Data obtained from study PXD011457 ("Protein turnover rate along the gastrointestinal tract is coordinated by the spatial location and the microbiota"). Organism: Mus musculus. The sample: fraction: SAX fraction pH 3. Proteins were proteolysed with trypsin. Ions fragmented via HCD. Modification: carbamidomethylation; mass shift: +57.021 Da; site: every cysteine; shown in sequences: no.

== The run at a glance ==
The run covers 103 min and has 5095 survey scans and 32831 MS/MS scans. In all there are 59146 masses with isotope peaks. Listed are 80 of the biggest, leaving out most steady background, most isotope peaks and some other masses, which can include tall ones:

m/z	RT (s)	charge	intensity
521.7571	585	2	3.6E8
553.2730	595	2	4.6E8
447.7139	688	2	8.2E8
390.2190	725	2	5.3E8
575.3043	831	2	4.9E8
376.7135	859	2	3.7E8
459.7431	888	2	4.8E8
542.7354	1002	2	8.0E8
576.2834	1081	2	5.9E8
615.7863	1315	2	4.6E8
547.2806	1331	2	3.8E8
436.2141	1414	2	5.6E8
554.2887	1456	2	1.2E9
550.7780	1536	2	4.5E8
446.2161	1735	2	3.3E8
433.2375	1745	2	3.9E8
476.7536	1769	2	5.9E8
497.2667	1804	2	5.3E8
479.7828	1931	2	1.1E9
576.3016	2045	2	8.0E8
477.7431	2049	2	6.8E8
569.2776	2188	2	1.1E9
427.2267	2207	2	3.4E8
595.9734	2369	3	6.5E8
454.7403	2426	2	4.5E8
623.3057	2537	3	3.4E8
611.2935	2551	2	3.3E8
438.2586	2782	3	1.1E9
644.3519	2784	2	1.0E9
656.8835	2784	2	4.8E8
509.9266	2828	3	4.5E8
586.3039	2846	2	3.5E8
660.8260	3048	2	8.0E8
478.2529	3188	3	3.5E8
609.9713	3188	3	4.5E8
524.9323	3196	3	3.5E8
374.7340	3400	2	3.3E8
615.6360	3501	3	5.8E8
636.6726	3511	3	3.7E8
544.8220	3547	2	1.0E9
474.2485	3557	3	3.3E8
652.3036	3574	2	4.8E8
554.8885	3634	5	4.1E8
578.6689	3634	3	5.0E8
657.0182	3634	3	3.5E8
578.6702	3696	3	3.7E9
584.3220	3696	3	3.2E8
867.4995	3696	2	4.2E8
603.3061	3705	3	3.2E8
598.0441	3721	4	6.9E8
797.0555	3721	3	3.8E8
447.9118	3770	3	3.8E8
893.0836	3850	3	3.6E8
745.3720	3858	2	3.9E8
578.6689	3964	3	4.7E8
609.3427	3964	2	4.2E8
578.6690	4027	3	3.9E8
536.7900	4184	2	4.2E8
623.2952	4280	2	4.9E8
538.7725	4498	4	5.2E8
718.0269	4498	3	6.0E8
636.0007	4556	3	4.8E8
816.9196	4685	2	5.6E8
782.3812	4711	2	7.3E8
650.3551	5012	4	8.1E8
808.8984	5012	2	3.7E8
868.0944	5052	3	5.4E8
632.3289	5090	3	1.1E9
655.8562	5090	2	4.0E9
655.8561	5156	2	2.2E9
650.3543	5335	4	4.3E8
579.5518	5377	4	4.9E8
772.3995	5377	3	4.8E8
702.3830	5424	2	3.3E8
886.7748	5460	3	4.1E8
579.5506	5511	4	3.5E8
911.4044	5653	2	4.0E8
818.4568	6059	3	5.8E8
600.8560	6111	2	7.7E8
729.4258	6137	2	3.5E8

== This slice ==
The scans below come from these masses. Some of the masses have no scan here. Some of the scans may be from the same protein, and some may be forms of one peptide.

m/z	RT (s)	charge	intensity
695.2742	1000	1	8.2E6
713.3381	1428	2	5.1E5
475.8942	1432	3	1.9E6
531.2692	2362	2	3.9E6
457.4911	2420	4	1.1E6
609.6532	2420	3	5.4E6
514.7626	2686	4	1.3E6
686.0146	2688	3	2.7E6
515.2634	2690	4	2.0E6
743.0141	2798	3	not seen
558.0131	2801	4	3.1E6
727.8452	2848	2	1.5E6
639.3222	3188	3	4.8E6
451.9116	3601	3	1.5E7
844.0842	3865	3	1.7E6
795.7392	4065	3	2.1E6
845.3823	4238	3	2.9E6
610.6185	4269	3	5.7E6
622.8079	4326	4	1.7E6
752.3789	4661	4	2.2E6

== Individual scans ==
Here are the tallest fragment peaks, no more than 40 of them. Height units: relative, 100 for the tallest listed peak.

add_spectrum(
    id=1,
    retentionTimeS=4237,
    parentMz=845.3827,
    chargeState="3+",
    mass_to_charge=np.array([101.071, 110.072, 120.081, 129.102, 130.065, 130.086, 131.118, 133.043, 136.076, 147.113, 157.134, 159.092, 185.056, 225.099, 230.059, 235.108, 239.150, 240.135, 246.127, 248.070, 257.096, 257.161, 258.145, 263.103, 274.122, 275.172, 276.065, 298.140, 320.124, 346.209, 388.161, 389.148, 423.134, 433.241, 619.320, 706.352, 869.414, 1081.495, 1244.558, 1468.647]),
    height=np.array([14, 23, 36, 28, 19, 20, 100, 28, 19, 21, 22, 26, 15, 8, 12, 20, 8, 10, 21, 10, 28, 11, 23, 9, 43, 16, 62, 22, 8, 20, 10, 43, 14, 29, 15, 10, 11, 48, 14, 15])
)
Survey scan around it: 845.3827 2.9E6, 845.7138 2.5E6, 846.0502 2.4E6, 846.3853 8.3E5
Ranked matches:
  LCDFGSATTISHYPDYSWSAQK: 99%
Peak annotations: 147.113 is y1, 275.172 is y2, 346.209 is y3, 433.241 is y4, 619.320 is y5, 706.352 is y6, 869.414 is y7, 1081.495 is y9, 1244.558 is y10, 1468.647 is y12, 274.122 is b2, 389.148 is b3, 129.102 is y1-H2O, 130.086 is y1-NH3, 257.161 is y2-H2O, 258.145 is y2-NH3, 246.127 is a2, 225.099 is int(SH), 235.108 is int(DF-CO), 248.070 is int(CD-CO), 263.103 is int(DF), 276.065 is int(CD), 320.124 is int(DFG), 388.161 is int(SHY), 423.134 is int(CDF), 101.071 is immonium Q, 110.072 is immonium H, 120.081 is immonium F, 133.043 is immonium C(cam), 136.076 is immonium Y, 159.092 is immonium W

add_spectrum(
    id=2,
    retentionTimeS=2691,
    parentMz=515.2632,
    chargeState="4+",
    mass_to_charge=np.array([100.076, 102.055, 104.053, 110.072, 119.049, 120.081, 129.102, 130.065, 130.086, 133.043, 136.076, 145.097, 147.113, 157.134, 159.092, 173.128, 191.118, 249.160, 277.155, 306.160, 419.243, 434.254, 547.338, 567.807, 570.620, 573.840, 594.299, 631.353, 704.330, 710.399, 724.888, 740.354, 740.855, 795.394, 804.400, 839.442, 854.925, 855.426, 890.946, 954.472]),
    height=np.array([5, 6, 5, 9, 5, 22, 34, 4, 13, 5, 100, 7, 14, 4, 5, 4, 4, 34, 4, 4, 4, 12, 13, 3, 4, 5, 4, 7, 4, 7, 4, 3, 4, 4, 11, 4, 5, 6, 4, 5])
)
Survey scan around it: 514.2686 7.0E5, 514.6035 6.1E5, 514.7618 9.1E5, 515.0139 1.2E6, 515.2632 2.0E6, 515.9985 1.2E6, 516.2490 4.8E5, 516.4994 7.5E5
Ranked matches:
  YLATCADDRTVRIWSTK with an M+2 precursor: 90%
Peak annotations: 147.113 is y1, 573.840 is y9++, 631.353 is y10++, 804.400 is y13++, 854.925 is y14++, 277.155 is b2, 129.102 is y1-H2O, 130.086 is y1-NH3, 795.394 is y13-H2O++, 249.160 is a2, 133.043 is immonium C(cam), 136.076 is immonium Y, 855.426 is y14++ 13C

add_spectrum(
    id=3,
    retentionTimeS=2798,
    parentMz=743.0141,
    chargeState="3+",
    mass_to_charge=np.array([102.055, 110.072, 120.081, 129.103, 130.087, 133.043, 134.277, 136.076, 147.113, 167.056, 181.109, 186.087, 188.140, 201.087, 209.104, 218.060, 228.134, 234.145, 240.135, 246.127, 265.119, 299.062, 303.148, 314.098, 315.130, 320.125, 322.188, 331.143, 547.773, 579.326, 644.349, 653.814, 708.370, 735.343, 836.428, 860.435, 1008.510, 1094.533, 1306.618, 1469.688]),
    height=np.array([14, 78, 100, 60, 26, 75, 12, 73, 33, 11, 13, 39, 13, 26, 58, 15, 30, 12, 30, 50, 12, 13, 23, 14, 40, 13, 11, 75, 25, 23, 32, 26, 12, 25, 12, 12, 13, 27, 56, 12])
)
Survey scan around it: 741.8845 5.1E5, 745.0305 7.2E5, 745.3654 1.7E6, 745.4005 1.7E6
Ranked matches:
  LGCINAEYPDSFGHYREAK: 90%
Peak annotations: 147.113 is y1, 860.435 is y7, 1094.533 is y9, 547.773 is y9++, 1306.618 is y11, 653.814 is y11++, 1469.688 is y12, 735.343 is y12++, 331.143 is b3, 129.103 is y1-H2O, 130.087 is y1-NH3, 303.148 is a3, 186.087 is int(NA), 201.087 is int(AE), 218.060 is int(GC), 228.134 is int(IN), 315.130 is int(NAE), 102.055 is immonium E, 110.072 is immonium H, 120.081 is immonium F, 133.043 is immonium C(cam), 136.076 is immonium Y

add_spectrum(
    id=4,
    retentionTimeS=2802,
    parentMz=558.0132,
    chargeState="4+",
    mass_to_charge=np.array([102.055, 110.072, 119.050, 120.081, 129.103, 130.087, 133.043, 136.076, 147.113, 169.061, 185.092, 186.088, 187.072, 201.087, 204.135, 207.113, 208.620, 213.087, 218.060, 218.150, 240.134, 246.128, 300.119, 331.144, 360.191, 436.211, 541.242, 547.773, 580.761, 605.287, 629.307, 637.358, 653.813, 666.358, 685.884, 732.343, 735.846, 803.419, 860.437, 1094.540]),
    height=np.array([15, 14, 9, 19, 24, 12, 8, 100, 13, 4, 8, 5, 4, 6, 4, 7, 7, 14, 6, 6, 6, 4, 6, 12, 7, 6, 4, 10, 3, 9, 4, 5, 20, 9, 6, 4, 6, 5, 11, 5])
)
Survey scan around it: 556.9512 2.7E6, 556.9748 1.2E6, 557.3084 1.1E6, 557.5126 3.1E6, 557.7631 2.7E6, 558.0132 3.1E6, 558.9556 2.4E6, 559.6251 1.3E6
Ranked matches:
  LGCINAEYPDSFGHYREAK with an M+2 precursor: 99%
Peak annotations: 147.113 is y1, 218.150 is y2, 666.358 is y5, 803.419 is y6, 860.437 is y7, 1094.540 is y9, 547.773 is y9++, 605.287 is y10++, 653.813 is y11++, 436.211 is y11+++, 331.144 is b3, 629.307 is b6, 129.103 is y1-H2O, 130.087 is y1-NH3, 541.242 is b5-NH3, 185.092 is int(PD-CO), 186.088 is int(NA), 201.087 is int(AE), 213.087 is int(PD), 218.060 is int(GC), 300.119 is int(PDS), 102.055 is immonium E, 110.072 is immonium H, 120.081 is immonium F, 133.043 is immonium C(cam), 136.076 is immonium Y

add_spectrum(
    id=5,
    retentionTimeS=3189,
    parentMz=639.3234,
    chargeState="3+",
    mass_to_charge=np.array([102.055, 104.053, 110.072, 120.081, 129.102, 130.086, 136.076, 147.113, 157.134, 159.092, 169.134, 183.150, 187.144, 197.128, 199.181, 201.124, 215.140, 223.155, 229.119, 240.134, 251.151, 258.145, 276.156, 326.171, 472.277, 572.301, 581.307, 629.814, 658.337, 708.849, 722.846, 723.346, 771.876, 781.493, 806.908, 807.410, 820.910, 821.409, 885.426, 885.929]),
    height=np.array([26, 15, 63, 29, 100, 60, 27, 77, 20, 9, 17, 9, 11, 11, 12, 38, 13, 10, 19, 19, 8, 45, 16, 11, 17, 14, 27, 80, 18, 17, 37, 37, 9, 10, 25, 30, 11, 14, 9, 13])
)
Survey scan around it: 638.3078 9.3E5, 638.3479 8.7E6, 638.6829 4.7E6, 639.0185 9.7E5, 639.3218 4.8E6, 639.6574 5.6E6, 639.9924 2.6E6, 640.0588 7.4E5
Ranked matches:
  DLMEAIRRASN(deam)GEPVEK: 90%
Peak annotations: 147.113 is y1, 276.156 is y2, 472.277 is y4, 658.337 is y6, 229.119 is b2, 572.301 is b10++, 629.814 is b11++, 722.846 is b13++, 820.910 is b15++, 885.426 is b16++, 129.102 is y1-H2O, 130.086 is y1-NH3, 258.145 is y2-H2O, 201.124 is a2, 169.134 is int(PV-CO), 197.128 is int(PV), 326.171 is int(EPV), 102.055 is immonium E, 104.053 is immonium M, 723.346 is b13++ 13C, 821.409 is b15++ 13C, 885.929 is b16++ 13C

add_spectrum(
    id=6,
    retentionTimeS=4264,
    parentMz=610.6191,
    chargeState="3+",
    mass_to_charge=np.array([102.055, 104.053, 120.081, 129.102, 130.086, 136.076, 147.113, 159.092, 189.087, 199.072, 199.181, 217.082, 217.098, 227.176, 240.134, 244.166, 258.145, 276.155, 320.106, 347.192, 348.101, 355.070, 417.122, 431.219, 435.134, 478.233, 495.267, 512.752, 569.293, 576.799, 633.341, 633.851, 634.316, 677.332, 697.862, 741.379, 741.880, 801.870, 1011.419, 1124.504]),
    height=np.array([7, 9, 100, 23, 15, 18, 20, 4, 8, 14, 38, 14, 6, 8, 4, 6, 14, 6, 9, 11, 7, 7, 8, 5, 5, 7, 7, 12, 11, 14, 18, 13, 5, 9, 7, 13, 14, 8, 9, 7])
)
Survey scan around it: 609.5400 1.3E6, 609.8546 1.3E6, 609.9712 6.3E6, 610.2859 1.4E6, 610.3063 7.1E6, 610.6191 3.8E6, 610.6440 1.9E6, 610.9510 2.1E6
Ranked matches:
  VLSEM(ox)REQYEAMAEK: 90%
Peak annotations: 147.113 is y1, 276.155 is y2, 347.192 is y3, 478.233 is y4, 129.102 is y1-H2O, 130.086 is y1-NH3, 258.145 is y2-H2O, 102.055 is immonium E, 104.053 is immonium M, 136.076 is immonium Y

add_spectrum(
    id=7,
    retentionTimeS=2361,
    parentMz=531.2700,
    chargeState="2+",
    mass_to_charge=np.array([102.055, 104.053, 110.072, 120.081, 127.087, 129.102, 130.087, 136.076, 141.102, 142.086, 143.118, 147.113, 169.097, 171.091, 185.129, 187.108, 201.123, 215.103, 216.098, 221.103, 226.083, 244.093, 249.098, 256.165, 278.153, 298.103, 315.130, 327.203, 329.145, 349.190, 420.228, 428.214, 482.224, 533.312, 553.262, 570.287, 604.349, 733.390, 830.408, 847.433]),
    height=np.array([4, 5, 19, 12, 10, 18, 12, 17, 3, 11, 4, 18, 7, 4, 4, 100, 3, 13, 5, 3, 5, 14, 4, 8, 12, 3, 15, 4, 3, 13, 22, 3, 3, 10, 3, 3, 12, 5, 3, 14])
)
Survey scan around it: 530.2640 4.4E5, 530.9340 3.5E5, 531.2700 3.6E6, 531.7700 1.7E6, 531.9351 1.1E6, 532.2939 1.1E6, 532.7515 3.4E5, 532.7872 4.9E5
Ranked matches:
  DVNEAIAAMK: 99%
Peak annotations: 147.113 is y1, 278.153 is y2, 349.190 is y3, 420.228 is y4, 533.312 is y5, 604.349 is y6, 733.390 is y7, 847.433 is y8, 215.103 is b2, 329.145 is b3, 129.102 is y1-H2O, 130.087 is y1-NH3, 830.408 is y8-NH3, 187.108 is a2, 185.129 is int(AI), 216.098 is int(NE-CO), 226.083 is int(NE-H2O), 244.093 is int(NE), 256.165 is int(AIA), 315.130 is int(NEA), 327.203 is int(AIAA), 428.214 is int(NEAI), 102.055 is immonium E, 104.053 is immonium M

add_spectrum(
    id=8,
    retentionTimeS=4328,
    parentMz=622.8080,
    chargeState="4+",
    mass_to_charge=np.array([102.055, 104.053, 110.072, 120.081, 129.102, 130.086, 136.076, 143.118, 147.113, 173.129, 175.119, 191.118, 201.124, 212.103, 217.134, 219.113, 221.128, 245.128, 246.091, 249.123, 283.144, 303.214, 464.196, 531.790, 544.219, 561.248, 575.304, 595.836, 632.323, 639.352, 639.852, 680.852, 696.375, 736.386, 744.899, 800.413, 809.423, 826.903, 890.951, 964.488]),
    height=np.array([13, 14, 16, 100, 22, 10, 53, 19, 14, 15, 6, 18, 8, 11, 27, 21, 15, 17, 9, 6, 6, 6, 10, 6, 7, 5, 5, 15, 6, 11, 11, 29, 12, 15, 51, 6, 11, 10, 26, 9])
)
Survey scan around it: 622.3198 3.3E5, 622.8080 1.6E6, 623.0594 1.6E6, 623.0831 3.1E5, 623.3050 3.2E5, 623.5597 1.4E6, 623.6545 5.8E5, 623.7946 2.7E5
Ranked matches:
  FAMNPFYEPNSPIRSSAFERK: 99%
Peak annotations: 147.113 is y1, 303.214 is y2, 595.836 is y10++, 639.352 is y11++, 696.375 is y12++, 744.899 is y13++, 809.423 is y14++, 890.951 is y15++, 964.488 is y16++, 219.113 is b2, 464.196 is b4, 561.248 is b5, 129.102 is y1-H2O, 130.086 is y1-NH3, 736.386 is y13-NH3++, 800.413 is y14-H2O++, 544.219 is b5-NH3, 191.118 is a2, 212.103 is int(NP), 217.134 is int(PF-CO), 245.128 is int(PF), 246.091 is int(MN), 102.055 is immonium E, 104.053 is immonium M, 120.081 is immonium F, 136.076 is immonium Y, 639.852 is y11++ 13C

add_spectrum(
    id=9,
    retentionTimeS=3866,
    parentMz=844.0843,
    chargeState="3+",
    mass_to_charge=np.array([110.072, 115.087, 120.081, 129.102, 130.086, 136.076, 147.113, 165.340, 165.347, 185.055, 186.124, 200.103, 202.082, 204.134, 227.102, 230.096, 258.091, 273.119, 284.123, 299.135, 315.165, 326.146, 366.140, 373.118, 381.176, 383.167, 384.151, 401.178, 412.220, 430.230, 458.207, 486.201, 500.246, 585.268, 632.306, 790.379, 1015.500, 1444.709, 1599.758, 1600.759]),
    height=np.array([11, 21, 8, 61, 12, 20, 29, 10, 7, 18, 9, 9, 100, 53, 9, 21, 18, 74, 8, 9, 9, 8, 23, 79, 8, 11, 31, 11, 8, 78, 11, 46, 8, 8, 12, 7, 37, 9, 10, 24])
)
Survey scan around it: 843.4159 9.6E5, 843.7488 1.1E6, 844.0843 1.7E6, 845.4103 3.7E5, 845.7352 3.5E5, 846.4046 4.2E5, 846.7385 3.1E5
Ranked matches:
  SNAAGVPCDLVTGEERLTVEPEGK with an M+2 precursor: 90%
Peak annotations: 147.113 is y1, 204.134 is y2, 430.230 is y4, 202.082 is b2, 273.119 is b3, 401.178 is b5, 500.246 is b6, 129.102 is y1-H2O, 130.086 is y1-NH3, 186.124 is y2-H2O, 315.165 is y3-H2O, 412.220 is y4-H2O, 185.055 is b2-NH3, 326.146 is b4-H2O, 383.167 is b5-H2O, 384.151 is b5-NH3, 200.103 is int(AAG), 227.102 is int(EP), 230.096 is int(PC-CO), 258.091 is int(PC), 284.123 is int(PEG), 373.118 is int(PCD), 486.201 is int(PCDL), 585.268 is int(PCDLV)

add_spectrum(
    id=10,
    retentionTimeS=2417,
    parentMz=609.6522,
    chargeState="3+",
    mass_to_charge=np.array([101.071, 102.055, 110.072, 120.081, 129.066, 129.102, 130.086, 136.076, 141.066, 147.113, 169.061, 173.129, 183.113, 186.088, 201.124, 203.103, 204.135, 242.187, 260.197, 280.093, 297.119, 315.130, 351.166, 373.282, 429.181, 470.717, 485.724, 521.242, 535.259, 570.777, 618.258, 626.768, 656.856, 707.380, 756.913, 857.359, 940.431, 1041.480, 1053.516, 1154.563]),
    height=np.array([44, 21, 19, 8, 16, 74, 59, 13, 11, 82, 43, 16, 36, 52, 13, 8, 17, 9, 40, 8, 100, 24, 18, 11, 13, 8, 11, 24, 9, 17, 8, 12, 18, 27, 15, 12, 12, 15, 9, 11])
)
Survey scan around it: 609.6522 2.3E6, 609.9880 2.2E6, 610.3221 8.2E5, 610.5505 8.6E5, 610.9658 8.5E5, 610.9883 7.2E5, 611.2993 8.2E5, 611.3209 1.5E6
Ranked matches:
  EGQVTTMHRDDLALLK: 90%
Peak annotations: 147.113 is y1, 260.197 is y2, 373.282 is y3, 656.856 is y11++, 707.380 is y12++, 756.913 is y13++, 315.130 is b3, 129.102 is y1-H2O, 130.086 is y1-NH3, 242.187 is y2-H2O, 169.061 is b2-H2O, 297.119 is b3-H2O, 626.768 is b11-H2O++, 102.055 is a1, 173.129 is int(VT-CO), 183.113 is int(VT-H2O), 186.088 is int(GQ), 201.124 is int(VT), 203.103 is int(TT), 101.071 is immonium Q, 110.072 is immonium H

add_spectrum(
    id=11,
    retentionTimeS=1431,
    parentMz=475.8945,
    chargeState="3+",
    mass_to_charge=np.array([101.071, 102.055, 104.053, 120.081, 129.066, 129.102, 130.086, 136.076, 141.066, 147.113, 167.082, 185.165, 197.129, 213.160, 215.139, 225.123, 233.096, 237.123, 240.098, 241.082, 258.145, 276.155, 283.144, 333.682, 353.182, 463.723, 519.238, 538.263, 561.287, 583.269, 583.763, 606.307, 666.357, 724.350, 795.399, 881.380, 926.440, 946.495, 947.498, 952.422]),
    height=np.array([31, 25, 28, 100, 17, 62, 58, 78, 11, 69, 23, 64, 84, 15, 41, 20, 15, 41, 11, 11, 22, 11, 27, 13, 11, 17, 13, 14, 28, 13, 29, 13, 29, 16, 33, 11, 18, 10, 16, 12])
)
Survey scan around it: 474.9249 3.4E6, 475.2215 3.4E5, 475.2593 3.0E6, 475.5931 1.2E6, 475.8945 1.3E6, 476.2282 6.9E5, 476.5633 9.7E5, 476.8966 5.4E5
Ranked matches:
  ELQEMEARYEK: 99%
Peak annotations: 147.113 is y1, 276.155 is y2, 666.357 is y5, 333.682 is y5++, 795.399 is y6, 926.440 is y7, 463.723 is y7++, 129.102 is y1-H2O, 130.086 is y1-NH3, 258.145 is y2-H2O, 519.238 is y8-H2O++, 583.269 is y9-H2O++, 583.763 is y9-NH3++, 225.123 is b2-H2O, 353.182 is b3-H2O, 102.055 is a1, 215.139 is a2, 101.071 is immonium Q, 104.053 is immonium M, 136.076 is immonium Y

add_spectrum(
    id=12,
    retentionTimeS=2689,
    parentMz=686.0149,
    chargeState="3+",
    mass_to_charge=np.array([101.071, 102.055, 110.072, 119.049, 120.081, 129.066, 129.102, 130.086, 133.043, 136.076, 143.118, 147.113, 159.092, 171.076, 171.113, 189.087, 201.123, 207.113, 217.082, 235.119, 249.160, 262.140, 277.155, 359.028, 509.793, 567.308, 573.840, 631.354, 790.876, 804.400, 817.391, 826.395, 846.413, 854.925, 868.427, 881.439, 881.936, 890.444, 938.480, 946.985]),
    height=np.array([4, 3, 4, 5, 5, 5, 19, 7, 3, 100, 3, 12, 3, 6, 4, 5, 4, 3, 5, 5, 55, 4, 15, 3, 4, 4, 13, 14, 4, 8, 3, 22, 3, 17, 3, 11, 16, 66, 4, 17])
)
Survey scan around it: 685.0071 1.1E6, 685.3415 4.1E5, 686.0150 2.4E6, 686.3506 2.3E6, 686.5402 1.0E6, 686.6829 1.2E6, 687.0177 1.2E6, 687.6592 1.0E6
Ranked matches:
  YLATCADDRTVRIWSTK: 90%
Peak annotations: 147.113 is y1, 573.840 is y9++, 631.354 is y10++, 804.400 is y13++, 854.925 is y14++, 890.444 is y15++, 946.985 is y16++, 277.155 is b2, 129.102 is y1-H2O, 130.086 is y1-NH3, 846.413 is y14-NH3++, 881.439 is y15-H2O++, 881.936 is y15-NH3++, 938.480 is y16-NH3++, 249.160 is a2, 171.076 is int(ST-H2O), 189.087 is int(ST), 201.123 is int(TV), 133.043 is immonium C(cam), 136.076 is immonium Y

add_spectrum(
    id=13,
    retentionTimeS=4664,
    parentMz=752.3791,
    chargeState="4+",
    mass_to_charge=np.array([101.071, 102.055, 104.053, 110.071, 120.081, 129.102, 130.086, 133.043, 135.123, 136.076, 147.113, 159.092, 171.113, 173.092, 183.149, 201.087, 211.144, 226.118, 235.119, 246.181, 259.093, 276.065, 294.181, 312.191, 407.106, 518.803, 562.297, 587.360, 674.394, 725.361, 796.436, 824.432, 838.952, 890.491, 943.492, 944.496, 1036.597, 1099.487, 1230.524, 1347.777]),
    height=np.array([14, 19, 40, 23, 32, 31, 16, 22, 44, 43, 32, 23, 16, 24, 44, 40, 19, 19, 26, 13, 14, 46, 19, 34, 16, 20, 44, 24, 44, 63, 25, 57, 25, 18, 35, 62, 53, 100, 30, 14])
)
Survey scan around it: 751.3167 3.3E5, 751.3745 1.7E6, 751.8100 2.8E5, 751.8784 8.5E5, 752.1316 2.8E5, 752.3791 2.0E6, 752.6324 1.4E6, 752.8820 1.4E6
Ranked matches:
  RYIEYVCDMVAEEPITPHSKPMLVK with an M+1 precursor: 90%
Peak annotations: 147.113 is y1, 246.181 is y2, 587.360 is y5, 294.181 is y5++, 1036.597 is y9, 518.803 is y9++, 1347.777 is y12, 674.394 is y12++, 838.952 is y15++, 562.297 is b4, 725.361 is b5, 824.432 is b6, 1099.487 is b8, 1230.524 is b9, 129.102 is y1-H2O, 130.086 is y1-NH3, 796.436 is a6, 171.113 is int(VA), 173.092 is int(AE-CO), 183.149 is int(PI-CO), 201.087 is int(AE), 211.144 is int(PI), 235.119 is int(PH), 259.093 is int(EE), 276.065 is int(CD), 312.191 is int(PIT), 407.106 is int(CDM), 102.055 is immonium E, 104.053 is immonium M, 110.071 is immonium H, 133.043 is immonium C(cam), 136.076 is immonium Y

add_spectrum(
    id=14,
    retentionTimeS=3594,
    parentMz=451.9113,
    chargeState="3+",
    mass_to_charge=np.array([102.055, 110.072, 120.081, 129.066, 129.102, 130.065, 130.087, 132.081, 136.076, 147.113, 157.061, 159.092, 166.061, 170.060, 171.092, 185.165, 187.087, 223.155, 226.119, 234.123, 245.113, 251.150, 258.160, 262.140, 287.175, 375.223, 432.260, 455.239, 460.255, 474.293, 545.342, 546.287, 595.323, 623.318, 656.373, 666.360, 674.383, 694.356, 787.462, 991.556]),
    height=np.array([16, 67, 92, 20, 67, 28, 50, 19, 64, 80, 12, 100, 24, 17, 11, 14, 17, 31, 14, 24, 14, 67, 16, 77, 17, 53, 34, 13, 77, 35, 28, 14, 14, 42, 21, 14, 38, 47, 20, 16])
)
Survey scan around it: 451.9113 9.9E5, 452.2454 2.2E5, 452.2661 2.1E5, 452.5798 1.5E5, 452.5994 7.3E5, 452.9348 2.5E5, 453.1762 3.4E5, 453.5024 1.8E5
Ranked matches:
  LASM(ox)FLELREK with an M+1 precursor: 90%
Peak annotations: 147.113 is y1, 432.260 is y3, 545.342 is y4, 674.383 is y5, 787.462 is y6, 129.102 is y1-H2O, 130.087 is y1-NH3, 656.373 is y5-H2O, 102.055 is immonium E, 120.081 is immonium F

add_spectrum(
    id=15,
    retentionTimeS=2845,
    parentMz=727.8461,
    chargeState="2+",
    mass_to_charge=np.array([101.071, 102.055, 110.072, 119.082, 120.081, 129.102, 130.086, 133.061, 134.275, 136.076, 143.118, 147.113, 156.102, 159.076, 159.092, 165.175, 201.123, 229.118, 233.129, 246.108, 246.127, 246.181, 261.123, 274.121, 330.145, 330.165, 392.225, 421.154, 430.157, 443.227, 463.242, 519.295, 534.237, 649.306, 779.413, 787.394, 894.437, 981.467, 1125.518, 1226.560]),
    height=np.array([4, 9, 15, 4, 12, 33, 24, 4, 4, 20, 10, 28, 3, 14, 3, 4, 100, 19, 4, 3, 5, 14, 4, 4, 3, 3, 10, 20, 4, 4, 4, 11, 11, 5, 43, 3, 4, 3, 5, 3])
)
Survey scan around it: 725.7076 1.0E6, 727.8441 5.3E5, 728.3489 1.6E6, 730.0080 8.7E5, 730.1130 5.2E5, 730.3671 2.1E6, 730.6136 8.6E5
Ranked matches:
  DITGSSDPYCIVK: 99%
Peak annotations: 147.113 is y1, 246.181 is y2, 519.295 is y4, 779.413 is y6, 894.437 is y7, 981.467 is y8, 1125.518 is y10, 1226.560 is y11, 229.118 is b2, 330.165 is b3, 129.102 is y1-H2O, 130.086 is y1-NH3, 201.123 is a2, 159.076 is int(TG), 233.129 is int(PY-CO), 246.108 is int(TGS), 246.127 is int(CI-CO), 261.123 is int(PY), 274.121 is int(CI), 421.154 is int(PYC), 534.237 is int(PYCI), 136.076 is immonium Y

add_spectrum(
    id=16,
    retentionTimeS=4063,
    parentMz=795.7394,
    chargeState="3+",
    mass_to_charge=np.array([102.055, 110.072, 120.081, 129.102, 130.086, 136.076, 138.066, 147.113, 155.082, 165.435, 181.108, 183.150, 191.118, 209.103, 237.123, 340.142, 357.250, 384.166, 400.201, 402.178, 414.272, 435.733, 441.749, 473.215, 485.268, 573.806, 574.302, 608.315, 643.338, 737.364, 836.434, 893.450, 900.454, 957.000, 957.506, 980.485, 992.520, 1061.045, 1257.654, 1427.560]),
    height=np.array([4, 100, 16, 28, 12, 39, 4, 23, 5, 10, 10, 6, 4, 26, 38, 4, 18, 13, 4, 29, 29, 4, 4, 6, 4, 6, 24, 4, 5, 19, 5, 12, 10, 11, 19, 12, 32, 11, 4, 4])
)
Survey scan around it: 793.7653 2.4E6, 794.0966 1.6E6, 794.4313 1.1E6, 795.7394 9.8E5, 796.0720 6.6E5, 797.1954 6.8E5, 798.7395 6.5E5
Ranked matches:
  TYHAIQRYLSATSGVYCGPLK: 99%
Peak annotations: 147.113 is y1, 357.250 is y3, 414.272 is y4, 574.302 is y5, 737.364 is y6, 836.434 is y7, 893.450 is y8, 980.485 is y9, 900.454 is y16++, 957.000 is y17++, 992.520 is y18++, 1061.045 is y19++, 402.178 is b3, 473.215 is b4, 435.733 is b7++, 573.806 is b9++, 129.102 is y1-H2O, 130.086 is y1-NH3, 384.166 is b3-H2O, 608.315 is b10-H2O++, 237.123 is a2, 155.082 is int(GP), 181.108 is int(HA-CO), 209.103 is int(HA), 110.072 is immonium H, 136.076 is immonium Y, 957.506 is y17++ 13C

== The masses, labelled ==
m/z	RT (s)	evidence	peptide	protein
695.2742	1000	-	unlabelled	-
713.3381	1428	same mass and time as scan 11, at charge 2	ELQEMEARYEK	Dnajc21
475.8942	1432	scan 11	ELQEMEARYEK	Dnajc21
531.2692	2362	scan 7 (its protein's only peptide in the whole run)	DVNEAIAAMK	Tubal3 (rests on one peptide)
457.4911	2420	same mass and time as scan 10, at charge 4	EGQVTTMHRDDLALLK	Supv3l1
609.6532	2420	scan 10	EGQVTTMHRDDLALLK	Supv3l1
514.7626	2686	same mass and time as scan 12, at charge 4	YLATCADDRTVRIWSTK	Tbl2
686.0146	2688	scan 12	YLATCADDRTVRIWSTK	Tbl2
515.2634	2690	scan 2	YLATCADDRTVRIWSTK with an M+2 precursor	Tbl2
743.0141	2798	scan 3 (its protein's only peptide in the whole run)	LGCINAEYPDSFGHYREAK	Mgat2 (rests on one peptide)
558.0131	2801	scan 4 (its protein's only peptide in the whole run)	LGCINAEYPDSFGHYREAK with an M+2 precursor	Mgat2 (rests on one peptide)
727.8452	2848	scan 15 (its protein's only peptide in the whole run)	DITGSSDPYCIVK	Rasa4 (rests on one peptide)
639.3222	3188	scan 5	DLMEAIRRASN(deam)GEPVEK	Mien1
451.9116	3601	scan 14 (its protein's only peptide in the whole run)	LASM(ox)FLELREK with an M+1 precursor	Pcnt (rests on one peptide)
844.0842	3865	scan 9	SNAAGVPCDLVTGEERLTVEPEGK with an M+2 precursor	Supv3l1
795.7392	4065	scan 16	TYHAIQRYLSATSGVYCGPLK	Supv3l1
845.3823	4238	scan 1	LCDFGSATTISHYPDYSWSAQK	Gak
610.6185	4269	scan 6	VLSEM(ox)REQYEAMAEK	-
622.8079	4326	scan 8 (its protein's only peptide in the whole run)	FAMNPFYEPNSPIRSSAFERK	Trappc2b (rests on one peptide)
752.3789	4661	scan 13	RYIEYVCDMVAEEPITPHSKPMLVK with an M+1 precursor	Gak

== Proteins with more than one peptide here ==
- Scans 1 and 13: 2 peptides of Cyclin-G-associated kinase (Gak, Q99KY4). These scans cover residues 189-210 and 552-576 of its 1305 residues.
- Scans 9, 10 and 16: 3 peptides of ATP-dependent RNA helicase SUPV3L1, mitochondrial (Supv3l1, Q80YD1). These scans cover residues 214-234, 244-267 and 480-495 of its 779 residues.